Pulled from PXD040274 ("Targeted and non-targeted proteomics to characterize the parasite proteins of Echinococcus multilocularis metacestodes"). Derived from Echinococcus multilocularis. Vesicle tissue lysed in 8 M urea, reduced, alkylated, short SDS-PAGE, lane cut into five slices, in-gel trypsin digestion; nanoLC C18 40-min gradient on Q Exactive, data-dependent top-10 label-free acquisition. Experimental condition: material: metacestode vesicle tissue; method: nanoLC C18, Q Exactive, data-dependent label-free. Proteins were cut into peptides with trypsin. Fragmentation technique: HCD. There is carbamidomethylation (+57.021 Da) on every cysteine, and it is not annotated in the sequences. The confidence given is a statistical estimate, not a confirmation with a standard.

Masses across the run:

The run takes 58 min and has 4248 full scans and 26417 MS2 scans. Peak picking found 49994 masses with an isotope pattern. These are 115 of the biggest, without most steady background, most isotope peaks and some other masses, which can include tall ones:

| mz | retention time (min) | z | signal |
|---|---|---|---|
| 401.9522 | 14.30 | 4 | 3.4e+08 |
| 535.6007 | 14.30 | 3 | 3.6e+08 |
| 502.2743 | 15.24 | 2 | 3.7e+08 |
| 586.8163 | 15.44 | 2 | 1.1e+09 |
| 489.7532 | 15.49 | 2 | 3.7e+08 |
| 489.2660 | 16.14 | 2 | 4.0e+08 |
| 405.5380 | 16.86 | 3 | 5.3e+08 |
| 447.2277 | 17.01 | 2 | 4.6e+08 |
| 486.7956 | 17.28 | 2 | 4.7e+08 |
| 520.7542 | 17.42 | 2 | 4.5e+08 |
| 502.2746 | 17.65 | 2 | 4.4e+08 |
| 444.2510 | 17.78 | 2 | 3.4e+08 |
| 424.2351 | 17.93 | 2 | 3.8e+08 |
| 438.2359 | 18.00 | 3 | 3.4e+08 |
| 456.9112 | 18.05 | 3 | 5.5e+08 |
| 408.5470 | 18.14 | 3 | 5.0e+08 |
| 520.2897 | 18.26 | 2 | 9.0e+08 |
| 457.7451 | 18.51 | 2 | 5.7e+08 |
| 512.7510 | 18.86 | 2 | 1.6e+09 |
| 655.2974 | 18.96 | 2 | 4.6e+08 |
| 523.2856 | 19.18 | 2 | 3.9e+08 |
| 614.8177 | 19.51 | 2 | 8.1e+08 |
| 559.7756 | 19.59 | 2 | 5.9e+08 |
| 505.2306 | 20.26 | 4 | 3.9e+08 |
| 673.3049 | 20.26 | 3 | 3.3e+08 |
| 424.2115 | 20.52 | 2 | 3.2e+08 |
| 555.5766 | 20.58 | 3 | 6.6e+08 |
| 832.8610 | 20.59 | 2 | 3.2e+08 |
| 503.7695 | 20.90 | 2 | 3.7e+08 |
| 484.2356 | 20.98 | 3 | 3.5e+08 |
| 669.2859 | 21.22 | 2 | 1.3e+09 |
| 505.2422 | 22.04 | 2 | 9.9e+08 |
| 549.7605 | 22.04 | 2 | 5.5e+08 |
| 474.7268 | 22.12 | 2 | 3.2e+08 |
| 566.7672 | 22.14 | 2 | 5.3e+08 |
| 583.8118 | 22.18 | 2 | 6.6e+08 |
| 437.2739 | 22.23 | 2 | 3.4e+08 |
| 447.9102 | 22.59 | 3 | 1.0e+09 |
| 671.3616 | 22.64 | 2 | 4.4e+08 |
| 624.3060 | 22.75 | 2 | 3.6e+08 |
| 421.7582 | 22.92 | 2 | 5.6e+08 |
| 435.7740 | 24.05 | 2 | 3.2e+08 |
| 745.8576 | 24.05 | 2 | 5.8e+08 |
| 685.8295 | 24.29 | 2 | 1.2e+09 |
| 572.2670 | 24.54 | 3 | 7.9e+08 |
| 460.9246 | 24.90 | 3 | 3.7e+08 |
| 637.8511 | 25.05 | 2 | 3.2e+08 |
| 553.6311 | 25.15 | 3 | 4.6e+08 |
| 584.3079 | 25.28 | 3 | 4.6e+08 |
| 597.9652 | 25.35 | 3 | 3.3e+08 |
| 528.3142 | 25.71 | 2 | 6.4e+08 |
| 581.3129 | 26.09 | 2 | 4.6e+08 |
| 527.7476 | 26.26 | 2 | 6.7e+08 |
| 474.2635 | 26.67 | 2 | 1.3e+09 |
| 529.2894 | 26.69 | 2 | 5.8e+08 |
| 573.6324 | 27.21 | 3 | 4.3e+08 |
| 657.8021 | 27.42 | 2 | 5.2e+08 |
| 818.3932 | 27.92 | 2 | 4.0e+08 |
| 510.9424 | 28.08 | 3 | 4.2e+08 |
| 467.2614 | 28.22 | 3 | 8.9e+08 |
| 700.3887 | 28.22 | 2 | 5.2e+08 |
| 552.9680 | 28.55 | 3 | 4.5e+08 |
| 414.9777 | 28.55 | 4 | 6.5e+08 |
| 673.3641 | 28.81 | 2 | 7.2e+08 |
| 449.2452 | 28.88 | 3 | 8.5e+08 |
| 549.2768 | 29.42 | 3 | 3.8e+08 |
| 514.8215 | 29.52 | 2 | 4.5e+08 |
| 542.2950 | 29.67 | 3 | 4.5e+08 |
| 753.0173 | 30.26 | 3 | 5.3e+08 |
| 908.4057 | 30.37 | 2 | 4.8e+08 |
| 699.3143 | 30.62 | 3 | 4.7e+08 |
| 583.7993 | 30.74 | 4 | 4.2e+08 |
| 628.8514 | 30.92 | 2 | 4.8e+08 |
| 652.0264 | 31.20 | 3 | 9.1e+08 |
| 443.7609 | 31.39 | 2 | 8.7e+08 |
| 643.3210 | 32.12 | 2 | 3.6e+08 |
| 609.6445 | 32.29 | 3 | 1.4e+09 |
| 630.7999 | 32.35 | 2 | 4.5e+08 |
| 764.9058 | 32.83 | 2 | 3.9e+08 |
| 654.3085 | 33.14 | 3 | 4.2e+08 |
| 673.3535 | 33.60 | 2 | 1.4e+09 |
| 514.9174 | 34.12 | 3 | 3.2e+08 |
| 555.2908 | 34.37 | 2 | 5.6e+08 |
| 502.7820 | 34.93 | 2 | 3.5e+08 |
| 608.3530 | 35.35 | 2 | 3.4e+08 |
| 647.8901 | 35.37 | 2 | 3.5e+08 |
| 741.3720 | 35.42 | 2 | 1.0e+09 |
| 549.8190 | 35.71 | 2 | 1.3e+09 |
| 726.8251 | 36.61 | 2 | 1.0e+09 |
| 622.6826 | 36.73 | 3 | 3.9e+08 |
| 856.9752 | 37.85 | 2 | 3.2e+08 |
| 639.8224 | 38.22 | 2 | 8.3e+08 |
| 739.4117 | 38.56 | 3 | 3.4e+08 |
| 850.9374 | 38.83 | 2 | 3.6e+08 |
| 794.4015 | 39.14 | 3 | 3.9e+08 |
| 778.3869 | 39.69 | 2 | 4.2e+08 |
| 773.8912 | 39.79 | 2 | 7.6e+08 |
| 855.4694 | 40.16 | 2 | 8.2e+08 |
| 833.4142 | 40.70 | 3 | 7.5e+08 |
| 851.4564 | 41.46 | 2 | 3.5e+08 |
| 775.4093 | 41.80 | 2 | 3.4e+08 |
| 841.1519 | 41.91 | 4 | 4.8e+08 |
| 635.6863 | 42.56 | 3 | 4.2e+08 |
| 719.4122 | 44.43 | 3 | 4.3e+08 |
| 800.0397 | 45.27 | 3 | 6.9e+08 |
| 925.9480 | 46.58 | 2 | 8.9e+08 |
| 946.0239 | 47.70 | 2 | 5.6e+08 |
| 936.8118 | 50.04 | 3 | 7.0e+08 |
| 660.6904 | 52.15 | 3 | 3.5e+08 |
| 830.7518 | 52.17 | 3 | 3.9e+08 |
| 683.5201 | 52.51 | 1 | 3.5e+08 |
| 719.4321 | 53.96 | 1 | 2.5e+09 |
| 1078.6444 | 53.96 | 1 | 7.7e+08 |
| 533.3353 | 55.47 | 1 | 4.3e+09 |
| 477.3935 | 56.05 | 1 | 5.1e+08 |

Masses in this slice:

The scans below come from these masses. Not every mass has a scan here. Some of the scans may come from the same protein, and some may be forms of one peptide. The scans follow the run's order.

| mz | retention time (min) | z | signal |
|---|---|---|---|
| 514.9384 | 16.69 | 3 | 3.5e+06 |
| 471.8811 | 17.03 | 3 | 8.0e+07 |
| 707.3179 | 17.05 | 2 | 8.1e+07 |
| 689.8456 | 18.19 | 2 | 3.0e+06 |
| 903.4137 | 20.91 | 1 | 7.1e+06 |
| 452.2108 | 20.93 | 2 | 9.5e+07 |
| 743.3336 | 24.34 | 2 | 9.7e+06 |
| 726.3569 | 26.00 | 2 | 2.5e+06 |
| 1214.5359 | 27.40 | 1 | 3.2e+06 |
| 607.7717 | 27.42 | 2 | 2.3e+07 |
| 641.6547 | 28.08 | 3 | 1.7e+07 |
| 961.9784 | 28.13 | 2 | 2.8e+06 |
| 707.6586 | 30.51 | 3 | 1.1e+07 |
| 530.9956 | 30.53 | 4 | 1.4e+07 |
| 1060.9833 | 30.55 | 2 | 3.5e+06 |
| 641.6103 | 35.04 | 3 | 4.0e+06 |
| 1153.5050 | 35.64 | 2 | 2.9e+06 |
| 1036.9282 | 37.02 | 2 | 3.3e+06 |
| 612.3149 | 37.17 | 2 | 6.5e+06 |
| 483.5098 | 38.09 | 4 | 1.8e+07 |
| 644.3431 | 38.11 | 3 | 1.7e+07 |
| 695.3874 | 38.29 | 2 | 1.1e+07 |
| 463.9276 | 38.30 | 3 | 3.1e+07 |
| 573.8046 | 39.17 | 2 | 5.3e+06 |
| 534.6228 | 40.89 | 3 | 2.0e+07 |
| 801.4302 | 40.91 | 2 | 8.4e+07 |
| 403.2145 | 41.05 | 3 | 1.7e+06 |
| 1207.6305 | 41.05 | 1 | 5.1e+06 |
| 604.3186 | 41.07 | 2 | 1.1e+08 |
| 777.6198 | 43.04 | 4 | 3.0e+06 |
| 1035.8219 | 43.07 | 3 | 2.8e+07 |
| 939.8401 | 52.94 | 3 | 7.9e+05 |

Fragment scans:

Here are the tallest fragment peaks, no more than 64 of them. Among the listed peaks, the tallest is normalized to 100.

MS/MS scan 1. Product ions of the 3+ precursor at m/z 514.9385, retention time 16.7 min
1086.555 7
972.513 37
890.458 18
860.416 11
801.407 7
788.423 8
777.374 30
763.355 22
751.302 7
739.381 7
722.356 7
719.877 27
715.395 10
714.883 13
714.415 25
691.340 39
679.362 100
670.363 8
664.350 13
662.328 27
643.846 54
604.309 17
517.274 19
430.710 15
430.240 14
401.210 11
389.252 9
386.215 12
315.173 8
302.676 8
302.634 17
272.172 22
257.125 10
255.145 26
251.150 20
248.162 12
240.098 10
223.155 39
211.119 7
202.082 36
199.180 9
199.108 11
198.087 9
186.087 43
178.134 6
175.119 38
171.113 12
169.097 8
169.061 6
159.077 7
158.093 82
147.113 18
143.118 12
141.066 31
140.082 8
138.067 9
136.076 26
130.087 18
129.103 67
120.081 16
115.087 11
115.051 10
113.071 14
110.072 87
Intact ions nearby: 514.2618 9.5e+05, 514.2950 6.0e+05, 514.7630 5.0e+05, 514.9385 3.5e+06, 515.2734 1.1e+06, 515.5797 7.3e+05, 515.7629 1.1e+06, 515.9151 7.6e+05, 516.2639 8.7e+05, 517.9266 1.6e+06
Annotated peaks: 679.362 = y14²⁺; 158.093 = a2; 643.846 = y13²⁺; 186.087 = b2; 691.340 = y7; 175.119 = y1; 972.513 = y10; 141.066 = internal-AS-H2O; 255.145 = y2-NH3; 272.172 = y2; 517.274 = y5; 604.309 = y6; 430.240 = y4; 714.883 = y15²⁺; 386.215 = internal-ASAR; 240.098 = b3-NH3; 257.125 = b3; 670.363 = y14-H2O²⁺; 169.097 = internal-PA; 159.077 = internal-AS; 722.356 = b8-NH3; 739.381 = b8; 169.061 = b2-NH3
First choice: NAASARPAISSSSAPR
Est. probability: 99%
From: Microtubule associated protein RP:EB family (A0A068Y9R7)

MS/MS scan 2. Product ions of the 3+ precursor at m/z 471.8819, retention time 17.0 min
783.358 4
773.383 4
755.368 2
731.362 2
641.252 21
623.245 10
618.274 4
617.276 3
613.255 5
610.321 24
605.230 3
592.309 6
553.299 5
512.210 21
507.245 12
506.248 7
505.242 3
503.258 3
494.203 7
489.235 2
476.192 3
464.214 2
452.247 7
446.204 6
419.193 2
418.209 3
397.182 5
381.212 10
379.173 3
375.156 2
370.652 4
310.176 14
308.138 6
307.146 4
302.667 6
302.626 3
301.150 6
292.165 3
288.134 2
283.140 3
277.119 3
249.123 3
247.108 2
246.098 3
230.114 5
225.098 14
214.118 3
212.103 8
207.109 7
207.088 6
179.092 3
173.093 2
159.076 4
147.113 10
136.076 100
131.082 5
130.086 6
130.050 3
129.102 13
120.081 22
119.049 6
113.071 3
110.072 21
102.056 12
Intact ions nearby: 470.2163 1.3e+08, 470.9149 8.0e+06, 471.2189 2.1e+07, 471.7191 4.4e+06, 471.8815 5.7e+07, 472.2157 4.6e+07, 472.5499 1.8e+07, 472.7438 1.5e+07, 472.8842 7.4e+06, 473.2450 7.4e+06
Annotated peaks: 136.076 = imm Y; 610.321 = y6; 110.072 = imm H; 641.252 = b6; 512.210 = b5; 225.098 = b2; 310.176 = y2; 129.102 = y1-H2O; 102.056 = imm E; 147.113 = y1; 381.212 = y3; 623.245 = b6-H2O; 212.103 = internal-GTA-H2O; 452.247 = y4; 494.203 = b5-H2O; 207.088 = b2-H2O; 592.309 = y6-H2O; 301.150 = internal-GTAA; 130.086 = y1-NH3; 308.138 = b3-H2O; 397.182 = b4; 131.082 = internal-GT-CO; 553.299 = y5; 230.114 = internal-GTA; 613.255 = a6; 159.076 = internal-GT; 773.383 = y7; 292.165 = y2-H2O; 379.173 = b4-H2O; 755.368 = y7-H2O; 173.093 = internal-TA
First choice: HSTADEYGTAAYK
Est. probability: 99%
From: Actin modulator protein (EmuJ_000882500, A0A068Y8T5)

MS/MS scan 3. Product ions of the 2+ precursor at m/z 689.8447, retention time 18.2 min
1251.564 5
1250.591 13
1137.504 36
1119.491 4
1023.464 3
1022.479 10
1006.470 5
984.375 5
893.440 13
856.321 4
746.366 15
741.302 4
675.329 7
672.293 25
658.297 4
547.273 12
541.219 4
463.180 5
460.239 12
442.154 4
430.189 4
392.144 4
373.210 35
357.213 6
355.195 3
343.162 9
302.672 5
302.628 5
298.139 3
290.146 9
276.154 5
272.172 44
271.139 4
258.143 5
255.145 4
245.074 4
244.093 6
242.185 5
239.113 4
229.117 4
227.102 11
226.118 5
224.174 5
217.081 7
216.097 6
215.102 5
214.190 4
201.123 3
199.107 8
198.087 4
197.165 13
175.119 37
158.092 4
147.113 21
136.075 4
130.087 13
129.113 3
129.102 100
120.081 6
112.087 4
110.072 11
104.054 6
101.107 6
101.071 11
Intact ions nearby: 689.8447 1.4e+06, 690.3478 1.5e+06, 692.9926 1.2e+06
Annotated peaks: 129.102 = y1-H2O; 1137.504 = y10; 373.210 = y3; 147.113 = y1; 746.366 = y7; 1250.591 = y11; 130.087 = y1-NH3; 893.440 = y8; 460.239 = y4; 547.273 = y5; 101.071 = imm Q; 1022.479 = y9; 675.329 = y6; 120.081 = imm F; 357.213 = b3; 101.107 = a1; 224.174 = b2-H2O; 463.180 = internal-DEFA; 276.154 = y2; 242.185 = b2; 258.143 = y2-H2O; 1119.491 = y10-H2O; 658.297 = y6-NH3; 214.190 = a2; 392.144 = internal-DEF; 355.195 = y3-H2O
First choice: KIDEFAQSSPEK
Est. probability: 99%
From: Cdk5 regulatory subunit associated protein 3 (EmuJ_000961400, A0A068YAV2)

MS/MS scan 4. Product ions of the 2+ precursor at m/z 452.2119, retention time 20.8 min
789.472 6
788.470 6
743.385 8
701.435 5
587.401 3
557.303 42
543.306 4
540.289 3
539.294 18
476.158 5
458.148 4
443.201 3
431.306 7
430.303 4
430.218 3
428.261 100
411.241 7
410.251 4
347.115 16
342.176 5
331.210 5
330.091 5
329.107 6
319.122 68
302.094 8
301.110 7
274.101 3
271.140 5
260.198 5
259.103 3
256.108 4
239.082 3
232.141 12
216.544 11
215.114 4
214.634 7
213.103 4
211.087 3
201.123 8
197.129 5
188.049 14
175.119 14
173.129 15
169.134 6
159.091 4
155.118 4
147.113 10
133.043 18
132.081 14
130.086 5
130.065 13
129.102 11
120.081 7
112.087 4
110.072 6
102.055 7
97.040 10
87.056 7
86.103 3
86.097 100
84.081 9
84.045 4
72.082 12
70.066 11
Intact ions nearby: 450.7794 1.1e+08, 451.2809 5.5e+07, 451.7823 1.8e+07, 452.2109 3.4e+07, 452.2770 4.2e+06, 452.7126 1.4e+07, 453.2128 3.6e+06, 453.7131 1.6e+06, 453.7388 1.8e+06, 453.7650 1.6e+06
Annotated peaks: 428.261 = y4; 319.122 = a2; 557.303 = y5; 133.043 = a1; 539.294 = y5-H2O; 347.115 = b2; 175.119 = y1; 72.082 = imm V; 232.141 = y2; 70.066 = imm P; 743.385 = y6; 102.055 = imm E; 214.634 = y4²⁺; 411.241 = y4-NH3; 169.134 = internal-PV-CO; 329.107 = b2-H2O; 197.129 = internal-PV; 476.158 = b3; 331.210 = y3; 410.251 = y4-H2O; 84.045 = imm E-H2O; 159.091 = imm W; 215.114 = y2-NH3; 112.087 = imm R-NH3; 458.148 = b3-H2O; 443.201 = p-H2O²⁺
First choice: CWEPVGR
Est. probability: 99%
From: Actin modulator protein (EmuJ_000882500, A0A068Y8T5)

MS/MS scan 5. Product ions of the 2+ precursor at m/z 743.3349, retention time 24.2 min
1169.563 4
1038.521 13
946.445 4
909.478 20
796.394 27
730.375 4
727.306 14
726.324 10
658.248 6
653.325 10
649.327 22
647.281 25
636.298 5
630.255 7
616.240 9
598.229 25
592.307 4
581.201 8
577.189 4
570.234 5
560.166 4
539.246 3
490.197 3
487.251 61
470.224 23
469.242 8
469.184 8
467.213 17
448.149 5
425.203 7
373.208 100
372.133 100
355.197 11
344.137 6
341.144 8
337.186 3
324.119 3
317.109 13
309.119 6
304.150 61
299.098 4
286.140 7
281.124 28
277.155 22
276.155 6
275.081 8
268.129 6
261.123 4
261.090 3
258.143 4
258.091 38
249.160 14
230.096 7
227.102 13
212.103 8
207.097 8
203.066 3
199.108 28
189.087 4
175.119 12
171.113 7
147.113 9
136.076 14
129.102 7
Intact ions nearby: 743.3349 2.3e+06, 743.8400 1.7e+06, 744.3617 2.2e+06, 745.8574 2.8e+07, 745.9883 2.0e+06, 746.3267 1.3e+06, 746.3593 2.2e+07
Annotated peaks: 796.394 = y7; 649.327 = y6; 909.478 = y8; 1038.521 = y9; 317.109 = b3; 175.119 = y1; 448.149 = b4; 299.098 = b3-H2O; 577.189 = b5; 1169.563 = y10; 560.166 = b5-NH3; 592.307 = y5; 203.066 = b2
First choice: DSNMELFGSSKDR
Est. probability: 99%
From: Actin modulator protein (EmuJ_000882500, A0A068Y8T5)

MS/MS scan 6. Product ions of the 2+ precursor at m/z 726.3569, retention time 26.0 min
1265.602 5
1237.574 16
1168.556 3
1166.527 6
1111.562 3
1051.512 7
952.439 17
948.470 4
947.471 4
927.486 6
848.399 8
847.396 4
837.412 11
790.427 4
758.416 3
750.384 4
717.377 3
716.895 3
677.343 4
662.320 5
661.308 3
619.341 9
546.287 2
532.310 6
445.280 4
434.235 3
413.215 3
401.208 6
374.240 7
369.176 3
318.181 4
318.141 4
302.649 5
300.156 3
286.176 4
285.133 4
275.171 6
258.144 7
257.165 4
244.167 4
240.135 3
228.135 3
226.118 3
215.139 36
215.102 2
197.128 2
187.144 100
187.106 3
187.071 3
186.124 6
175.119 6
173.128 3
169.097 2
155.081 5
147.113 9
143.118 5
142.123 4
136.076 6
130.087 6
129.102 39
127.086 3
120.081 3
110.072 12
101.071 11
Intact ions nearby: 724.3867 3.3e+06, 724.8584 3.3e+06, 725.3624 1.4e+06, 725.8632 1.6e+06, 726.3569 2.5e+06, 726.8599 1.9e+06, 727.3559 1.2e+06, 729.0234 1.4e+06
Annotated peaks: 187.144 = a2; 129.102 = y1-H2O; 215.139 = b2; 952.439 = y9; 1237.574 = y12; 101.071 = imm Q; 837.412 = y8; 147.113 = y1; 619.341 = y6; 1051.512 = y10; 258.144 = y2-NH3; 374.240 = y3; 1166.527 = y11; 275.171 = y2; 401.208 = b4; 130.087 = y1-NH3; 532.310 = y5; 750.384 = y7; 445.280 = y4; 286.176 = b3; 228.135 = internal-VQ; 187.071 = internal-AD; 187.106 = internal-DV-CO; 300.156 = internal-IAD; 197.128 = b2-H2O; 215.102 = internal-DV
First choice: TIADVDSMSSAVQK
Est. probability: 99%
From: Cdk5 regulatory subunit associated protein 3 (EmuJ_000961400, A0A068YAV2)

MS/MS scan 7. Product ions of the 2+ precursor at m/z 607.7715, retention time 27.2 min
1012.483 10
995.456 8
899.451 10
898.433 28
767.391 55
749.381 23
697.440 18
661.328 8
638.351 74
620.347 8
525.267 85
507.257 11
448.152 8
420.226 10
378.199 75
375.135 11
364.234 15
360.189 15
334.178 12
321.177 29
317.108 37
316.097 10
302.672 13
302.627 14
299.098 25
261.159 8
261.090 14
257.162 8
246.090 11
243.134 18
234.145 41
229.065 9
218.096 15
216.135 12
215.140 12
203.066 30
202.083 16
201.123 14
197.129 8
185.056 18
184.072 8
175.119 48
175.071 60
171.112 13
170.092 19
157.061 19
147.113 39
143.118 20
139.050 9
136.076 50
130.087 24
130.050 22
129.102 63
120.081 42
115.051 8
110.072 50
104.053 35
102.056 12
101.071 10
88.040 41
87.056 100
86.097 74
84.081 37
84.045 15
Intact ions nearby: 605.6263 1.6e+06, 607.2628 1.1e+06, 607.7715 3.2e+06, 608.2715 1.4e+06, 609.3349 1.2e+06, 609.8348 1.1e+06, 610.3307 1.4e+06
Compared with scan 5, the neutral mass is about 271.13 Da lighter. The peaks in common include that scan's b2, b3 and b4. Shifted by that mass: that scan's y5 to 321.177 (y3 here), y6 to 378.199 (y4 here), y7 to 525.267 (y5 here), y8 to 638.351 (y6 here), y9 to 767.391 (y7 here).
Annotated peaks: 87.056 = imm N; 525.267 = y5; 378.199 = y4; 638.351 = y6; 86.097 = imm L/I; 129.102 = y1-H2O; 175.071 = a2; 767.391 = y7; 120.081 = imm F; 234.145 = y2; 88.040 = a1; 147.113 = y1; 84.081 = imm K-NH3; 317.108 = b3; 104.053 = imm M; 203.066 = b2; 321.177 = y3; 898.433 = y8; 299.098 = b3-H2O; 130.087 = y1-NH3; 749.381 = y7-H2O; 185.056 = b2-H2O; 243.134 = internal-EL; 202.083 = internal-SN; 360.189 = y4-H2O; 218.096 = internal-NM-CO; 84.045 = imm E-H2O; 261.090 = internal-ME; 102.056 = imm E; 215.140 = internal-EL-CO; 216.135 = y2-H2O; 246.090 = internal-NM; 375.135 = internal-NME; 507.257 = y5-H2O; 1012.483 = y9; 261.159 = internal-LF; 995.456 = y9-NH3; 448.152 = b4; 184.072 = internal-SN-H2O
First choice: DSNMELFGSSK
Est. probability: 99%
From: Actin modulator protein (EmuJ_000882500, A0A068Y8T5)

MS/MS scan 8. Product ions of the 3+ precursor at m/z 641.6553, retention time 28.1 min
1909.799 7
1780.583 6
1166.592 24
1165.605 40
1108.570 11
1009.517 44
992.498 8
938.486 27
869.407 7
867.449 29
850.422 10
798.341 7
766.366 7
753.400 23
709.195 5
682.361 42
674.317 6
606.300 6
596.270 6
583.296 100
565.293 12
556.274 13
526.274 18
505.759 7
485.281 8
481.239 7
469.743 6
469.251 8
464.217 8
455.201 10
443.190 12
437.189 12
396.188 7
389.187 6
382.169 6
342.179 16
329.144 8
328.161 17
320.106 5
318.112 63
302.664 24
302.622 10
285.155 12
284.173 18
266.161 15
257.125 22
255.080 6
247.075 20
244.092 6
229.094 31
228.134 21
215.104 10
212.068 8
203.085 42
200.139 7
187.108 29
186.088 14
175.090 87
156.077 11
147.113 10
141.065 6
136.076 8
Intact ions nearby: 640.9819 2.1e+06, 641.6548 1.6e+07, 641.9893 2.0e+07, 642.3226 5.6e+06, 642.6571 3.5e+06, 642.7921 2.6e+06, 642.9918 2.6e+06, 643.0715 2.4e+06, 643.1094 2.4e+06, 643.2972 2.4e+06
Annotated peaks: 583.296 = y6; 175.090 = a2; 318.112 = b3; 1009.517 = y11; 203.085 = b2; 682.361 = y7; 1165.605 = y13; 229.094 = internal-NN; 867.449 = y9; 187.108 = internal-DV-CO; 938.486 = y10; 753.400 = y8; 257.125 = internal-AAN; 228.134 = internal-NL; 247.075 = internal-MD; 284.173 = y2; 526.274 = y5; 328.161 = internal-VNN; 342.179 = internal-NNL; 266.161 = y2-H2O; 186.088 = internal-AN; 285.155 = internal-NLG; 443.190 = internal-DVNN; 1108.570 = y12; 147.113 = y1; 215.104 = internal-DV; 850.422 = y9-NH3; 329.144 = internal-DVN; 992.498 = y11-NH3; 469.251 = y4; 200.139 = internal-NL-CO; 798.341 = b8-NH3; 469.743 = y10²⁺
First choice: AMDVNNLGVAANAVGGGQHK
Est. probability: 99%
From: dihydropyrimidinase (EmuJ_000953400, A0A068YBB3)

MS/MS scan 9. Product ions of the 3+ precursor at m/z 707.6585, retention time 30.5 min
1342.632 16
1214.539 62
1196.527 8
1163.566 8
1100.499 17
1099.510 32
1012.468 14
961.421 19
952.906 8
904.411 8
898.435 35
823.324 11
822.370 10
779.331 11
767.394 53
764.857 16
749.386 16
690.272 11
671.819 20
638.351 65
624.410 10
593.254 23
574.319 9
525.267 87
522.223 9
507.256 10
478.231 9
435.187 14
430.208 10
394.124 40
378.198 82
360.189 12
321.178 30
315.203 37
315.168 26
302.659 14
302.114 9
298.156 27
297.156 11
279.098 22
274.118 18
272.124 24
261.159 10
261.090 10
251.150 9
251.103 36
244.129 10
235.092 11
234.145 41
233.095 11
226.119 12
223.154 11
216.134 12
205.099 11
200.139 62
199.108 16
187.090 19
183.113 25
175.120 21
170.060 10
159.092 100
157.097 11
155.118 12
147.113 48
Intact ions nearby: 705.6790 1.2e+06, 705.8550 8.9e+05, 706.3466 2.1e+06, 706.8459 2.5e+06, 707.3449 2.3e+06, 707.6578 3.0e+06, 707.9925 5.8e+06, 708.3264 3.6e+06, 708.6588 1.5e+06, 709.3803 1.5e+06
Relative to scan 7, this peptide measures about 906.43 Da heavier. Recurring here: scan 7's y2, y3, y4, y5, y6, y7, y8 and y9.
Annotated peaks: 159.092 = imm W; 525.267 = y5; 378.198 = y4; 638.351 = y6; 200.139 = b2; 1214.539 = y11; 767.394 = y7; 147.113 = y1; 234.145 = y2; 394.124 = internal-DYD; 251.103 = internal-DY-CO; 898.435 = y8; 1099.510 = y10; 321.178 = y3; 315.168 = b3; 183.113 = b2-NH3; 593.254 = b5; 279.098 = internal-DY; 671.819 = y12²⁺; 961.421 = y16²⁺; 274.118 = internal-DW-CO; 764.857 = y13²⁺; 749.386 = y7-H2O; 1342.632 = y12; 1012.468 = y9; 360.189 = y4-H2O; 216.134 = y2-H2O; 233.095 = internal-ME-CO; 205.099 = internal-FG; 297.156 = b3-H2O; 779.331 = b6; 244.129 = internal-KD; 430.208 = internal-DWK; 822.370 = y14²⁺; 507.256 = y5-H2O; 261.090 = internal-ME; 261.159 = internal-LF; 478.231 = b4; 302.114 = internal-DW; 522.223 = internal-KDYD; 1196.527 = y11-H2O; 952.906 = y16-NH3²⁺
First choice: AKDYDWKDSNMELFGSSK
Est. probability: 99%
From: Actin modulator protein (EmuJ_000882500, A0A068Y8T5)

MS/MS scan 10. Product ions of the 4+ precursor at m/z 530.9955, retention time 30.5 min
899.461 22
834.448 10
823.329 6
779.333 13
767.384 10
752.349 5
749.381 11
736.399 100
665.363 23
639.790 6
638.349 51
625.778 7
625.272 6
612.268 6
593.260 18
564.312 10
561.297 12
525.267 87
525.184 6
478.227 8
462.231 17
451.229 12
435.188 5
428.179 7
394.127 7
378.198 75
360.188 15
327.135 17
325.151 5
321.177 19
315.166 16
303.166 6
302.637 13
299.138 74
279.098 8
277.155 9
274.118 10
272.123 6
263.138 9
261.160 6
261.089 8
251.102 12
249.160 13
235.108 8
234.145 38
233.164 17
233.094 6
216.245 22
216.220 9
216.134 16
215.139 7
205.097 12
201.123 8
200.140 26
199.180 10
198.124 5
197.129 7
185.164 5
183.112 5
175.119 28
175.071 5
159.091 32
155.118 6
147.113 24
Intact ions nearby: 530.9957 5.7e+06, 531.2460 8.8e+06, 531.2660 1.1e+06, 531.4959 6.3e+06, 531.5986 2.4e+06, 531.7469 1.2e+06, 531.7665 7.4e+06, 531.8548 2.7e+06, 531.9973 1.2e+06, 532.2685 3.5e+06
Same neutral mass as scan 9, at another charge and at about the same time. The peaks in common include that scan's b6, y1, y2, y3, y4, y5, y6 and y7.
Annotated peaks: 525.267 = y5; 378.198 = y4; 638.349 = y6; 234.145 = y2; 159.091 = imm W; 200.140 = b2; 147.113 = y1; 321.177 = y3; 593.260 = b5; 233.164 = internal-LF-CO; 216.134 = y2-H2O; 315.166 = b3; 360.188 = y4-H2O; 779.333 = b6; 205.097 = internal-FG; 251.102 = internal-DY-CO; 749.381 = y7-H2O; 767.384 = y7; 263.138 = y5²⁺; 261.089 = internal-ME; 478.227 = b4; 279.098 = internal-DY; 394.127 = internal-DYD; 261.160 = internal-LF; 233.094 = internal-ME-CO; 303.166 = y3-H2O; 612.268 = b10²⁺; 183.112 = b2-NH3; 175.071 = internal-SS
First choice: AKDYDWKDSNMELFGSSK
Est. probability: 99%
From: Actin modulator protein (EmuJ_000882500, A0A068Y8T5)

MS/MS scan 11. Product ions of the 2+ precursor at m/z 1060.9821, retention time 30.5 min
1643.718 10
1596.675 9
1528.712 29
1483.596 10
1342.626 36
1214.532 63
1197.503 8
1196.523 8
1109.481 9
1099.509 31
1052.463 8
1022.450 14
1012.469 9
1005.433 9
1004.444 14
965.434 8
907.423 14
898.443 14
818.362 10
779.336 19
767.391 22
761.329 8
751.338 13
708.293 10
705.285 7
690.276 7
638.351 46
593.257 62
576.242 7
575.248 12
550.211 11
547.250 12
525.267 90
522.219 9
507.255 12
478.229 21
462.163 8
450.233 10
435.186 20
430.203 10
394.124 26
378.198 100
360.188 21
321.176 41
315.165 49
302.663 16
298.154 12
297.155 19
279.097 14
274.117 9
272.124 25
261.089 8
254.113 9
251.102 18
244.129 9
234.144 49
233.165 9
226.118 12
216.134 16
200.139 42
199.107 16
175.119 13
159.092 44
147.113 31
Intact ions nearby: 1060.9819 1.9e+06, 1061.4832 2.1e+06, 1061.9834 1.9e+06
The same neutral mass as scan 10, at another charge and at about the same time. Recurring here: scan 10's b6, y1, y2, y3, y4, y5, y6 and y7.
Annotated peaks: 378.198 = y4; 525.267 = y5; 1214.532 = y11; 593.257 = b5; 315.165 = b3; 234.144 = y2; 638.351 = y6; 159.092 = imm W; 200.139 = b2; 321.176 = y3; 1342.626 = y12; 147.113 = y1; 1099.509 = y10; 1528.712 = y13; 394.124 = internal-DYD; 767.391 = y7; 360.188 = y4-H2O; 478.229 = b4; 297.155 = b3-H2O; 779.336 = b6; 251.102 = internal-DY-CO; 216.134 = y2-H2O; 907.423 = b7; 1004.444 = b8-H2O; 279.097 = internal-DY; 898.443 = y8; 1022.450 = b8; 751.338 = a6; 507.255 = y5-H2O; 575.248 = b5-H2O; 1643.718 = y14; 450.233 = a4; 1483.596 = b12; 1012.469 = y9; 522.219 = internal-KDYD; 244.129 = internal-KD; 1109.481 = b9; 1005.433 = b8-NH3; 462.163 = internal-SNME; 761.329 = b6-H2O; 1052.463 = p-NH3²⁺; 1197.503 = y11-NH3; 261.089 = internal-ME; 1196.523 = y11-H2O
First choice: AKDYDWKDSNMELFGSSK
Est. probability: 99%
From: Actin modulator protein (EmuJ_000882500, A0A068Y8T5)

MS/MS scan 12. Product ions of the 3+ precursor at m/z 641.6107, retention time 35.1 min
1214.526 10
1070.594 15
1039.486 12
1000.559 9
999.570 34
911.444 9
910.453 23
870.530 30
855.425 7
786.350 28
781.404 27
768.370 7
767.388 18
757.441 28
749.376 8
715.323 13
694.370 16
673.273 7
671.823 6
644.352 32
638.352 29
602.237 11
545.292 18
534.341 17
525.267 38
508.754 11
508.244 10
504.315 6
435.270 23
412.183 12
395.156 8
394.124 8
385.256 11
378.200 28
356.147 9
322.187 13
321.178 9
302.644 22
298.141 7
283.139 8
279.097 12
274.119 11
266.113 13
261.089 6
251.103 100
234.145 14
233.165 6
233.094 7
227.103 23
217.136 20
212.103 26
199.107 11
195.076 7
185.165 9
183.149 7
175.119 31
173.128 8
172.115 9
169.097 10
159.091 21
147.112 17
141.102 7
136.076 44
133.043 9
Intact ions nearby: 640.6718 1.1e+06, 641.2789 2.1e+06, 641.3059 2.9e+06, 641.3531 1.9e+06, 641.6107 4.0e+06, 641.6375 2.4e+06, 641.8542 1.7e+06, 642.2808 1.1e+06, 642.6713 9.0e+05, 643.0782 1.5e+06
Annotated peaks: 251.103 = a2; 136.076 = imm Y; 525.267 = y5; 638.352 = y6; 378.200 = y4; 159.091 = imm W; 767.388 = y7; 147.112 = y1; 234.145 = y2; 279.097 = b2; 1214.526 = y11; 508.244 = y5-NH3; 321.178 = y3; 749.376 = y7-H2O; 394.124 = b3; 671.823 = y12²⁺; 261.089 = b2-H2O
First choice: DYDWKDSNMELFGSSK picked at isotope +1
Est. probability: 80%
Other contenders: DYDWKDSN[Deamidated]MELFGSSK (10%)
The 1 Da shift has two readings: isotope or deamidation.
From: Actin modulator protein (EmuJ_000882500, A0A068Y8T5)

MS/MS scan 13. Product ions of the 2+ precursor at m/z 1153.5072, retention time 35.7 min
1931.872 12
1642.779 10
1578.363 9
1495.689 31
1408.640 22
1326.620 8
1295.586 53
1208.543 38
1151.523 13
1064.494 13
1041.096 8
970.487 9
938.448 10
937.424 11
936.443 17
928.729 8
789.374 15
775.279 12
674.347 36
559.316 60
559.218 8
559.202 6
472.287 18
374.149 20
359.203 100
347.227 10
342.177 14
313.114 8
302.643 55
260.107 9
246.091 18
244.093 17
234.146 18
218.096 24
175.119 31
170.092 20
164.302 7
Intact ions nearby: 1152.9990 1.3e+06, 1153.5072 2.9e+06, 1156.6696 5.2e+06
Annotated peaks: 359.203 = y3; 559.316 = y5; 1295.586 = y12; 1208.543 = y11; 674.347 = y6; 1495.689 = y14; 175.119 = y1; 218.096 = a2; 374.149 = b3; 246.091 = b2; 472.287 = y4; 244.093 = internal-QD; 936.443 = y8; 789.374 = y7; 342.177 = y3-NH3; 1064.494 = y9; 1151.523 = y10; 1931.872 = y18; 1642.779 = y15; 260.107 = internal-MQ
First choice: NMQDSSFSLSGSQFDDSLPSR picked at isotope +1
Est. probability: 99%
From: dihydropyrimidinase (EmuJ_000953400, A0A068YBB3)

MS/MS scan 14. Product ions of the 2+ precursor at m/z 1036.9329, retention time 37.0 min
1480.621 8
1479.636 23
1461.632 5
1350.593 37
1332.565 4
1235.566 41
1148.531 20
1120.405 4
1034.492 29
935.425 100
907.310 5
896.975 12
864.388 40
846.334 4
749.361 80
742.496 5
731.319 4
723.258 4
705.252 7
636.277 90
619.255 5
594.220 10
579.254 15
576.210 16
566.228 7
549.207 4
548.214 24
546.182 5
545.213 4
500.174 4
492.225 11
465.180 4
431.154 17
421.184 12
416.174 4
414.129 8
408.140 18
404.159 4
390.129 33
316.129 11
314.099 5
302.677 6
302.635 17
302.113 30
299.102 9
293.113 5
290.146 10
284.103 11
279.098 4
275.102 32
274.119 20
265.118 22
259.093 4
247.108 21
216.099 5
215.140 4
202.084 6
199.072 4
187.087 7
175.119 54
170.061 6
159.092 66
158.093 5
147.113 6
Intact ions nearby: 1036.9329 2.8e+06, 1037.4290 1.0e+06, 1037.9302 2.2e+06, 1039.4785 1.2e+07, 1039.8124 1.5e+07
Annotated peaks: 935.425 = y9; 636.277 = y6; 749.361 = y7; 159.092 = imm W; 175.119 = y1; 1235.566 = y12; 864.388 = y8; 1350.593 = y13; 390.129 = b3-H2O; 275.102 = b2-H2O; 302.113 = internal-DW; 1034.492 = y10; 1479.636 = y14; 265.118 = a2; 274.119 = internal-DW-CO; 1148.531 = y11; 408.140 = b3; 431.154 = internal-DWE; 576.210 = b4-H2O; 579.254 = y5; 421.184 = y3; 316.129 = internal-WE; 492.225 = y4; 290.146 = y2; 594.220 = b4; 566.228 = a4; 705.252 = b5-H2O; 202.084 = internal-SN; 293.113 = b2; 1461.632 = y14-H2O; 546.182 = internal-DWED; 216.099 = internal-GSA; 907.310 = b7-H2O; 158.093 = y1-NH3; 619.255 = y6-NH3; 279.098 = internal-YD; 404.159 = y3-NH3; 731.319 = y14-H2O²⁺; 416.174 = internal-DSNV; 723.258 = b5; 465.180 = internal-YDW
First choice: EYDWEDSNVADIGSAMDR
Est. probability: 99%
From: Actin modulator protein (EmuJ_000882500, A0A068Y8T5)

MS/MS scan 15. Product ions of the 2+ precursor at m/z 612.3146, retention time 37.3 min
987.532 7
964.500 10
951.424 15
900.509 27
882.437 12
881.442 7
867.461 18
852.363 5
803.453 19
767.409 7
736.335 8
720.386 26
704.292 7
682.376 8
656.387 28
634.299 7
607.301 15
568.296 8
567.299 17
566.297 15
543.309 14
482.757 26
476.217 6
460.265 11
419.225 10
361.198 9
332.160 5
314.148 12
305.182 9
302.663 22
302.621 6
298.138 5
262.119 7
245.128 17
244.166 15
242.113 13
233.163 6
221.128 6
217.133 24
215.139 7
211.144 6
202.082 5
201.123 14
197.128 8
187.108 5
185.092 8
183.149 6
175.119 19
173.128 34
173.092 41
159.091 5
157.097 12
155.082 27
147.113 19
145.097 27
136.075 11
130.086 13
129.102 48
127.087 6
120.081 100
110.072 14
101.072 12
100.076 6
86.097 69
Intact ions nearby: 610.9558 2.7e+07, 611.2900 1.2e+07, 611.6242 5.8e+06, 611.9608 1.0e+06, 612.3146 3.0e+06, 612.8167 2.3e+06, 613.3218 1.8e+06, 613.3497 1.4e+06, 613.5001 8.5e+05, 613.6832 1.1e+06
Annotated peaks: 120.081 = imm F; 86.097 = imm L/I; 173.092 = b2; 656.387 = y5-CH4SO; 145.097 = a2; 900.509 = y7-CH4SO; 155.082 = b2-H2O; 482.757 = y7²⁺; 720.386 = y5; 217.133 = internal-PF-CO; 175.119 = y1; 803.453 = y6-CH4SO; 867.461 = y6; 245.128 = internal-PF; 607.301 = y4; 242.113 = b3-H2O; 314.148 = internal-SPF-H2O; 157.097 = internal-SP-CO; 460.265 = y3; 964.500 = y7; 361.198 = y2; 185.092 = internal-SP; 159.091 = imm W; 332.160 = internal-SPF
First choice: ATSPFLM[Oxidation]VWR
Est. probability: 99%
From: Actin modulator protein (EmuJ_000882500, A0A068Y8T5)

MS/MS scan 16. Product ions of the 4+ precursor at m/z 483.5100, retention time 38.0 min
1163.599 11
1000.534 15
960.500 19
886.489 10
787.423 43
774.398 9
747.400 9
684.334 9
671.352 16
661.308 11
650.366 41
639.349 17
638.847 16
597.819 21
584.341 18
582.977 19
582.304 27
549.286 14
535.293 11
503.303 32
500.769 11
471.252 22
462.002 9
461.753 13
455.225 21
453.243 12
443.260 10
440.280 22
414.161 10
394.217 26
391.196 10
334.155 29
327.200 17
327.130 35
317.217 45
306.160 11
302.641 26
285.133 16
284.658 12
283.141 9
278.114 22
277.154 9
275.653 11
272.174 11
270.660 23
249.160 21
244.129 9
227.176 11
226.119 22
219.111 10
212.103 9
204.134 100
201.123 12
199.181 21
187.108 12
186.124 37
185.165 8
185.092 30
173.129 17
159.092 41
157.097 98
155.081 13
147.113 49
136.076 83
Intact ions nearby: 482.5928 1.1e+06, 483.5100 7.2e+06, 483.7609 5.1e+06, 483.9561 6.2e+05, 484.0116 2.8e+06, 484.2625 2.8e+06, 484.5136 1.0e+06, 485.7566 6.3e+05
Annotated peaks: 204.134 = y2; 157.097 = a2; 136.076 = imm Y; 147.113 = y1; 317.217 = y3; 787.423 = y6; 159.092 = imm W; 650.366 = y5; 186.124 = y2-H2O; 327.130 = internal-PGGD; 503.303 = y4; 185.092 = b2; 334.155 = internal-FW; 582.304 = y9²⁺; 394.217 = y6²⁺; 278.114 = internal-YN; 455.225 = internal-PGGDK; 249.160 = internal-LY-CO; 199.181 = internal-LL-CO; 582.977 = y15³⁺; 639.349 = y10²⁺ iso1; 285.133 = internal-HF; 638.847 = y10²⁺; 1000.534 = y8; 461.753 = y16⁴⁺; 155.081 = internal-PG; 187.108 = y2-NH3; 1163.599 = y9; 500.769 = y8²⁺; 227.176 = internal-LL; 306.160 = internal-FW-CO; 886.489 = y7; 414.161 = b5; 391.196 = internal-LYN; 277.154 = internal-LY; 244.129 = internal-DK; 212.103 = internal-PGG; 462.002 = y16⁴⁺ iso1
First choice: SPGGDKLLYNVHFWIGK
Est. probability: 99%
From: Actin modulator protein (EmuJ_000882500, A0A068Y8T5)

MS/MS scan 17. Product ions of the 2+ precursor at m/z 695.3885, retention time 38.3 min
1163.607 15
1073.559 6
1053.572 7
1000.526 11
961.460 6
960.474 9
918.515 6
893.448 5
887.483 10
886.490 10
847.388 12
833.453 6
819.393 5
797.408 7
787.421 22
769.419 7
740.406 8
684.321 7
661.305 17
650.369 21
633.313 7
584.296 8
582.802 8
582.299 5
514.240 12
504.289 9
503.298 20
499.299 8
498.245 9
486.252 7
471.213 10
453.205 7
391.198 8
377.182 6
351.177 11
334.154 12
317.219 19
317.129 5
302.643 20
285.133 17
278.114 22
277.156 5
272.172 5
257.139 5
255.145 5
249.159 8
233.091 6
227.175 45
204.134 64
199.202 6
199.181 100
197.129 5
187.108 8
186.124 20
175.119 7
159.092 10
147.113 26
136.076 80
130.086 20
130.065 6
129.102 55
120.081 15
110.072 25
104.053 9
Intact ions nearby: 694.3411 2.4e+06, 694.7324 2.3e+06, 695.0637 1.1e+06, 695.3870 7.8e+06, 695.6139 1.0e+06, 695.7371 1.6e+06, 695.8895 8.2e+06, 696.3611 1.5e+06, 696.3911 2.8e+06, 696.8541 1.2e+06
Compared with scan 16, the neutral mass is about 541.25 Da lighter. Recurring here: that scan's y3, y4, y5, y6, y7, y8, y9 and y9²⁺.
Annotated peaks: 199.181 = a2; 136.076 = imm Y; 204.134 = y2; 129.102 = y1-H2O; 227.175 = b2; 147.113 = y1; 110.072 = imm H; 278.114 = internal-YN; 787.421 = y6; 650.369 = y5; 186.124 = y2-H2O; 130.086 = y1-NH3; 503.298 = y4; 317.219 = y3; 285.133 = internal-HF; 1163.607 = y9; 120.081 = imm F; 514.240 = internal-YNVH; 334.154 = internal-FW; 351.177 = internal-NVH; 1000.526 = y8; 887.483 = b7; 886.490 = y7; 159.092 = imm W; 471.213 = internal-HFW; 498.245 = internal-NVHF; 504.289 = b4; 249.159 = internal-LY-CO; 584.296 = internal-HFWI; 391.198 = internal-LYN; 740.406 = b6; 187.108 = y2-NH3; 582.802 = y9²⁺ iso1; 1073.559 = b8; 377.182 = internal-YNV; 277.156 = internal-LY; 582.299 = y9²⁺; 257.139 = internal-HF-CO
First choice: LLYNVHFWIGK
Est. probability: 99%
From: Actin modulator protein (EmuJ_000882500, A0A068Y8T5)

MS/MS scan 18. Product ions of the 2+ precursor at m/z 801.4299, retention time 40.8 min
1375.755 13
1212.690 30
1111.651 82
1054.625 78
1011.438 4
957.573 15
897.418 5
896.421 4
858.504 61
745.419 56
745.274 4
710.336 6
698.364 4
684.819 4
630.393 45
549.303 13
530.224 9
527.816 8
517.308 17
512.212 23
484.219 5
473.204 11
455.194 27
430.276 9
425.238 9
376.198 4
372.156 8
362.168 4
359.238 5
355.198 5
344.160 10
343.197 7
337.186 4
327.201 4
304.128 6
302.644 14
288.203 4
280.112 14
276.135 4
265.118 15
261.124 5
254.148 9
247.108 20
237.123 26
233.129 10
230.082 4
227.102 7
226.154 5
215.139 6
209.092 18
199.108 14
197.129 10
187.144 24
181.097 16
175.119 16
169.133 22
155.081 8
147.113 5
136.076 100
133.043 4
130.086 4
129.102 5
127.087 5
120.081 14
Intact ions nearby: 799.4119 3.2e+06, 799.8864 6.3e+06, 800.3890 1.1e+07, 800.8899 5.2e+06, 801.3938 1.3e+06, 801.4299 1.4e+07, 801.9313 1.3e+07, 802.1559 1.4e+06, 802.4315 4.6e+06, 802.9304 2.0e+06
Annotated peaks: 136.076 = imm Y; 1111.651 = y11; 1054.625 = y10; 858.504 = y8; 745.419 = y7; 630.393 = y6; 1212.690 = y12; 237.123 = internal-YT-CO; 169.133 = internal-PV-CO; 247.108 = internal-YT-H2O; 209.092 = b2-H2O; 517.308 = y5; 175.119 = y1; 265.118 = internal-YT; 957.573 = y9; 199.108 = a2; 1375.755 = y13; 473.204 = b4-H2O; 197.129 = internal-PV; 233.129 = internal-PY-CO; 254.148 = internal-GPV; 430.276 = y4; 530.224 = b5-H2O; 425.238 = internal-PVID; 155.081 = internal-GP; 372.156 = b3-H2O; 527.816 = y10²⁺; 343.197 = internal-LSAA; 227.102 = b2; 359.238 = y3; 127.087 = internal-GP-CO; 261.124 = internal-PY; 355.198 = internal-TGPV; 362.168 = a3; 288.203 = y2
First choice: EPYTGPVIDLSAALR
Est. probability: 99%
From: dihydropyrimidinase (EmuJ_000953400, A0A068YBB3)

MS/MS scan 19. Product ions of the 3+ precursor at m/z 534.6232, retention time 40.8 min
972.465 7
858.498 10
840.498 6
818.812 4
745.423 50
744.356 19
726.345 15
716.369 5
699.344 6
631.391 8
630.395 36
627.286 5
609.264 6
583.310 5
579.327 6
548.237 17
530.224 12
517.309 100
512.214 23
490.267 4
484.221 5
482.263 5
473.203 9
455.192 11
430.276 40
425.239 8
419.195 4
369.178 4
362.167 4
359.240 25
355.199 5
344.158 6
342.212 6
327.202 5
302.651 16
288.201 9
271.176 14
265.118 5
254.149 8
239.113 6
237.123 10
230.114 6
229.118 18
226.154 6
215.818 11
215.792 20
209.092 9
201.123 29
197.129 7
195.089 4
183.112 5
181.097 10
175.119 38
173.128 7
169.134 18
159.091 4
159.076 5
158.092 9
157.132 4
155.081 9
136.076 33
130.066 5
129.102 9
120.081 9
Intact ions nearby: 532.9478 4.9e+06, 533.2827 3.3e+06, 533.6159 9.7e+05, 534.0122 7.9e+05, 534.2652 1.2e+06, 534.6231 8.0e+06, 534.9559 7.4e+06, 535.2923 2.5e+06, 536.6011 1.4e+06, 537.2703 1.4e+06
The same neutral mass as scan 18, at another charge and at about the same time. The peaks in common include that scan's y1, y2, y3, y4, y5, y6, y7 and y8.
Annotated peaks: 517.309 = y5; 745.423 = y7; 430.276 = y4; 175.119 = y1; 630.395 = y6; 136.076 = imm Y; 201.123 = internal-LS; 359.240 = y3; 744.356 = b7; 229.118 = internal-ID; 169.134 = internal-PV-CO; 548.237 = b5; 726.345 = b7-H2O; 271.176 = y2-NH3; 530.224 = b5-H2O; 237.123 = internal-YT-CO; 858.498 = y8; 209.092 = b2-H2O; 288.201 = y2; 158.092 = y1-NH3; 155.081 = internal-GP; 473.203 = b4-H2O; 425.239 = internal-PVID; 254.149 = internal-GPV; 197.129 = internal-PV; 972.465 = b9; 173.128 = internal-LS-CO; 342.212 = y3-NH3; 840.498 = y8-H2O; 230.114 = internal-SAA; 159.076 = internal-TG; 265.118 = internal-YT; 183.112 = internal-LS-H2O; 627.286 = b6-H2O; 355.199 = internal-TGPV; 419.195 = internal-PYTG; 362.167 = a3
First choice: EPYTGPVIDLSAALR
Est. probability: 99%
From: dihydropyrimidinase (EmuJ_000953400, A0A068YBB3)

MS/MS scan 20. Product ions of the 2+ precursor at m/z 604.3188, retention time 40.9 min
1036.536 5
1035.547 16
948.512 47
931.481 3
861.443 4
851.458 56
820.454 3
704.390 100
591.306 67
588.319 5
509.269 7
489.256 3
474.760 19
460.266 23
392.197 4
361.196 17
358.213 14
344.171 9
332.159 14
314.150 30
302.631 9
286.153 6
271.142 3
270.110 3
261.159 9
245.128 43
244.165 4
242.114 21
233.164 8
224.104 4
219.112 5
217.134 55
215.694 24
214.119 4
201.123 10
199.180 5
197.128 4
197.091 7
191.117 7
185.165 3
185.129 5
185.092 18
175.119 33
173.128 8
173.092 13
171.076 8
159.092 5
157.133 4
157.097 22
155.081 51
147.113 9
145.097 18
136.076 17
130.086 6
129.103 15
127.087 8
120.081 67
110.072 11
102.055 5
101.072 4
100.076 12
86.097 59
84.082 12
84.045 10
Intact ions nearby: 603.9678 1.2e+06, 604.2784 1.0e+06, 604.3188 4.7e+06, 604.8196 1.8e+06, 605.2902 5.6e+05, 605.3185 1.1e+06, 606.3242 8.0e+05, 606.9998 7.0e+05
Relative to scan 15, the neutral mass is about 15.99 Da lighter. Recurring here: that scan's b2, y1, y2 and y3. Shifted by that mass, divided by the ion's charge: scan 15's y4 to 591.306, y5 to 704.390, y6 to 851.458, y7 to 948.512, y7²⁺ to 474.760.
Annotated peaks: 704.390 = y5; 591.306 = y4; 120.081 = imm F; 86.097 = imm L/I; 851.458 = y6; 217.134 = internal-PF-CO; 155.081 = b2-H2O; 948.512 = y7; 245.128 = internal-PF; 175.119 = y1; 314.150 = internal-SPF-H2O; 460.266 = y3; 157.097 = internal-SP-CO; 242.114 = b3-H2O; 474.760 = y7²⁺; 145.097 = a2; 185.092 = internal-SP; 361.196 = y2; 1035.547 = y8; 358.213 = internal-PFL; 332.159 = internal-SPF; 173.092 = b2; 344.171 = y2-NH3; 261.159 = internal-FL; 233.164 = internal-FL-CO; 509.269 = y8-H2O²⁺; 286.153 = internal-VW; 588.319 = internal-PFLMV; 159.092 = imm W; 392.197 = internal-FLM; 931.481 = y7-NH3; 489.256 = internal-PFLM
First choice: ATSPFLMVWR
Est. probability: 99%
From: Actin modulator protein (EmuJ_000882500, A0A068Y8T5)

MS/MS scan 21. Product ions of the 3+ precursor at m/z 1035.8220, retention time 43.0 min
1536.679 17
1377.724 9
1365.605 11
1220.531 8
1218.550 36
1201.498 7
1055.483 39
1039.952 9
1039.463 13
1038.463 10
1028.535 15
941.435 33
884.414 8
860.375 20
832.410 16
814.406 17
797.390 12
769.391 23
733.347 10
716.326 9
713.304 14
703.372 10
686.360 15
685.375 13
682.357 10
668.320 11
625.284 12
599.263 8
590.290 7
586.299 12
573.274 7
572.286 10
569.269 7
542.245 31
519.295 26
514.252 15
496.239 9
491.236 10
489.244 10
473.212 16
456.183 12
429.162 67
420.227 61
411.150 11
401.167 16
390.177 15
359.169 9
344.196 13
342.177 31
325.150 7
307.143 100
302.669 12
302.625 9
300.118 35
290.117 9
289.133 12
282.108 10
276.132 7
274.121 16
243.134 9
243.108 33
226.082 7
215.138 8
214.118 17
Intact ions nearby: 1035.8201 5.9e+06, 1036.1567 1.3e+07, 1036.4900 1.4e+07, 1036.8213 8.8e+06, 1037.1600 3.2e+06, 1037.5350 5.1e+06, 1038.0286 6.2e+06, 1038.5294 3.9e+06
Annotated peaks: 307.143 = y2; 429.162 = internal-PSDE; 420.227 = y3; 1055.483 = y9; 1218.550 = y10; 300.118 = internal-PSD; 243.108 = internal-NQ; 941.435 = y8; 342.177 = b3; 542.245 = internal-PSDEI; 519.295 = y4; 769.391 = y6; 1536.679 = y13; 214.118 = b2; 814.406 = b7-H2O; 274.121 = internal-IC; 832.410 = b7; 1028.535 = b9; 686.360 = b6-NH3; 390.177 = internal-NQF; 685.375 = b6-H2O; 1039.463 = y18²⁺; 625.284 = internal-PVPSDE; 289.133 = y2-H2O; 1365.605 = y11; 282.108 = internal-PSD-H2O; 572.286 = b5-H2O; 1038.463 = y9-NH3; 703.372 = b6; 682.357 = y5; 489.244 = b4; 243.134 = internal-LE; 290.117 = y2-NH3; 496.239 = internal-PVPSD; 215.138 = internal-TL; 599.263 = internal-PSDEIG; 884.414 = y7; 325.150 = b3-NH3; 276.132 = internal-QF; 590.290 = b5; 573.274 = b5-NH3; 1201.498 = y10-NH3
First choice: VNQFTLEPVPSDEIGNFYNGDSYVICK
Est. probability: 99%
From: Actin modulator protein (EmuJ_000882500, A0A068Y8T5)

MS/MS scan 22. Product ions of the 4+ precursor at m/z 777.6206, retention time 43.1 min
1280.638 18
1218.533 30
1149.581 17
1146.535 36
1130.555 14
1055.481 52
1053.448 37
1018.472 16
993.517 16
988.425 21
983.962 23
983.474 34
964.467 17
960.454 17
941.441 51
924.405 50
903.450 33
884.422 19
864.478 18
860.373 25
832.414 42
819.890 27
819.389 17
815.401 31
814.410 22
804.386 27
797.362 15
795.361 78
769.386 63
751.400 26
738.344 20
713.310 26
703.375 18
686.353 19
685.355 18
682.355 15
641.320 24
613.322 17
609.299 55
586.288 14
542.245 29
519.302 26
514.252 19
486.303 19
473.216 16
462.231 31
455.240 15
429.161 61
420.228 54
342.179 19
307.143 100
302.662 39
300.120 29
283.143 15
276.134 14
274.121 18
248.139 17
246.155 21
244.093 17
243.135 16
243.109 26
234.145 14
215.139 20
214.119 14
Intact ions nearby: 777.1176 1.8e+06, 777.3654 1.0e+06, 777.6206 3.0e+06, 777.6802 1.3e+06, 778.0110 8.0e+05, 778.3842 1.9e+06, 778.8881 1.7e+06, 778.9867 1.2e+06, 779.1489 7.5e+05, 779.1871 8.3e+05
Annotated peaks: 307.143 = y2; 769.386 = y6; 429.161 = internal-PSDE; 420.228 = y3; 1055.481 = y9; 941.441 = y8; 924.405 = y8-NH3; 832.414 = b7; 815.401 = b7-NH3; 1218.533 = y10; 542.245 = internal-PSDEI; 300.120 = internal-PSD; 519.302 = y4; 814.410 = b7-H2O; 342.179 = b3; 884.422 = y7; 686.353 = b6-NH3; 703.375 = b6; 685.355 = b6-H2O; 682.355 = y5; 214.119 = b2
First choice: VNQFTLEPVPSDEIGNFYNGDSYVICK picked at isotope +2
Est. probability: 98%
From: Actin modulator protein (EmuJ_000882500, A0A068Y8T5)

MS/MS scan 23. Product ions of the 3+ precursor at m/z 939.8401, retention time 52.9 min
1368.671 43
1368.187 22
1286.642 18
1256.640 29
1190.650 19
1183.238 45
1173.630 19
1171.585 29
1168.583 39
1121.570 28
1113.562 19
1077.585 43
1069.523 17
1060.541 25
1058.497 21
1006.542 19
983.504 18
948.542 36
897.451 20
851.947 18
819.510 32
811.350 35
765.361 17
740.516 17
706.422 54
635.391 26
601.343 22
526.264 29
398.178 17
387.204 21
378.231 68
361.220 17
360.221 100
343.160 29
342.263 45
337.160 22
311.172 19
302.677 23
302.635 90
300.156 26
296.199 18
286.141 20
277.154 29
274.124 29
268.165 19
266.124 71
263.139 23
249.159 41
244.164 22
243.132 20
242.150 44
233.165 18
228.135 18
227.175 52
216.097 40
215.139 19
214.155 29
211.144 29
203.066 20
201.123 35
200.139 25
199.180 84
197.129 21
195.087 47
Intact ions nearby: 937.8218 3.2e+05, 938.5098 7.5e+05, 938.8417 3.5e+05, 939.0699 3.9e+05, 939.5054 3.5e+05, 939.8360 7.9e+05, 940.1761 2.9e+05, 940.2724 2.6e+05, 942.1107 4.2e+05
Annotated peaks: 199.180 = a2; 706.422 = y6; 227.175 = b2; 1077.585 = y9; 948.542 = y8; 819.510 = y7; 343.160 = internal-IND; 1171.585 = b11; 1256.640 = b23-NH3²⁺; 635.391 = y5; 300.156 = internal-DAL; 1173.630 = y10-NH3; 1286.642 = y23-H2O²⁺
First choice: LLLDSTEGRDALINDLEELASFLLR picked at isotope +1
Est. probability: 90%
From: Cdk5 regulatory subunit associated protein 3 (EmuJ_000961400, A0A068YAV2)

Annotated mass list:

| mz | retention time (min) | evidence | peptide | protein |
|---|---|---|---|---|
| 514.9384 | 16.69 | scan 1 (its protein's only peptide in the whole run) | NAASARPAISSSSAPR | Microtubule associated protein RP:EB family (A0A068Y9R7) (rests on one peptide) |
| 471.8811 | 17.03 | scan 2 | HSTADEYGTAAYK | Actin modulator protein (A0A068Y8T5) |
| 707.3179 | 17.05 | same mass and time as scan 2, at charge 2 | HSTADEYGTAAYK | Actin modulator protein (A0A068Y8T5) |
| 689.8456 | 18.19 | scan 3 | KIDEFAQSSPEK | Cdk5 regulatory subunit associated protein 3 (A0A068YAV2) |
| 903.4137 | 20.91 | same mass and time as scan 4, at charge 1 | CWEPVGR | Actin modulator protein (A0A068Y8T5) |
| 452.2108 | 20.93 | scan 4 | CWEPVGR | Actin modulator protein (A0A068Y8T5) |
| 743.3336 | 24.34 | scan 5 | DSNMELFGSSKDR | Actin modulator protein (A0A068Y8T5) |
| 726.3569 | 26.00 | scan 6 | TIADVDSMSSAVQK | Cdk5 regulatory subunit associated protein 3 (A0A068YAV2) |
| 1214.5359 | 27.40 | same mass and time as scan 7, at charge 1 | DSNMELFGSSK | Actin modulator protein (A0A068Y8T5) |
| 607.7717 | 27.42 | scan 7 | DSNMELFGSSK | Actin modulator protein (A0A068Y8T5) |
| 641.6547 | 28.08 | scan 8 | AMDVNNLGVAANAVGGGQHK | dihydropyrimidinase (A0A068YBB3) |
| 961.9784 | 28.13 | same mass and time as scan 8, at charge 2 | AMDVNNLGVAANAVGGGQHK | dihydropyrimidinase (A0A068YBB3) |
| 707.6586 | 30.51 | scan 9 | AKDYDWKDSNMELFGSSK | Actin modulator protein (A0A068Y8T5) |
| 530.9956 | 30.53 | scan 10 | AKDYDWKDSNMELFGSSK | Actin modulator protein (A0A068Y8T5) |
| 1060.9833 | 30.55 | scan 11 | AKDYDWKDSNMELFGSSK | Actin modulator protein (A0A068Y8T5) |
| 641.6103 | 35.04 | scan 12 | DYDWKDSNMELFGSSK picked at isotope +1 (uncertain) | Actin modulator protein (A0A068Y8T5) |
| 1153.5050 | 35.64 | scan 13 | NMQDSSFSLSGSQFDDSLPSR picked at isotope +1 | dihydropyrimidinase (A0A068YBB3) |
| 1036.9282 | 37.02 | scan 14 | EYDWEDSNVADIGSAMDR | Actin modulator protein (A0A068Y8T5) |
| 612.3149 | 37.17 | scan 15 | ATSPFLM[Oxidation]VWR | Actin modulator protein (A0A068Y8T5) |
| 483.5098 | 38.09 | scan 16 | SPGGDKLLYNVHFWIGK | Actin modulator protein (A0A068Y8T5) |
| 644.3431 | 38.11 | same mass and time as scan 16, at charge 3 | SPGGDKLLYNVHFWIGK | Actin modulator protein (A0A068Y8T5) |
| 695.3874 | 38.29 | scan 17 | LLYNVHFWIGK | Actin modulator protein (A0A068Y8T5) |
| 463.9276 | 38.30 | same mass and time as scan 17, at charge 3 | LLYNVHFWIGK | Actin modulator protein (A0A068Y8T5) |
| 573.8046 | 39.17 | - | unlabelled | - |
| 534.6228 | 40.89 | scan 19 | EPYTGPVIDLSAALR | dihydropyrimidinase (A0A068YBB3) |
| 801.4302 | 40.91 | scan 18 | EPYTGPVIDLSAALR | dihydropyrimidinase (A0A068YBB3) |
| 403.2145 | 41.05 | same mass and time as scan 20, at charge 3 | ATSPFLMVWR | Actin modulator protein (A0A068Y8T5) |
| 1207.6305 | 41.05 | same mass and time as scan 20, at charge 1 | ATSPFLMVWR | Actin modulator protein (A0A068Y8T5) |
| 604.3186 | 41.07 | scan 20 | ATSPFLMVWR | Actin modulator protein (A0A068Y8T5) |
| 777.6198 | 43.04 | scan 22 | VNQFTLEPVPSDEIGNFYNGDSYVICK picked at isotope +2 | Actin modulator protein (A0A068Y8T5) |
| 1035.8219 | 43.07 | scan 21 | VNQFTLEPVPSDEIGNFYNGDSYVICK | Actin modulator protein (A0A068Y8T5) |
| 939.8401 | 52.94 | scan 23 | LLLDSTEGRDALINDLEELASFLLR picked at isotope +1 | Cdk5 regulatory subunit associated protein 3 (A0A068YAV2) |

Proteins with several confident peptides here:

- Scans 2, 4, 5, 7, 9, 10, 11, 12, 14, 15, 16, 17, 20, 21 and 22: 11 peptides of Actin modulator protein (EmuJ_000882500, A0A068Y8T5). These scans cover residues 9-26, 49-68, 80-123 and 127-156 of its 408 residues.
- Scans 3, 6 and 23: 3 peptides of Cdk5 regulatory subunit associated protein 3 (EmuJ_000961400, A0A068YAV2). These scans cover residues 36-47, 338-362 and 412-425 of its 525 residues.
- Scans 8, 13, 18 and 19: 3 peptides of dihydropyrimidinase (EmuJ_000953400, A0A068YBB3). These scans cover residues 504-538 and 557-577 of its 594 residues.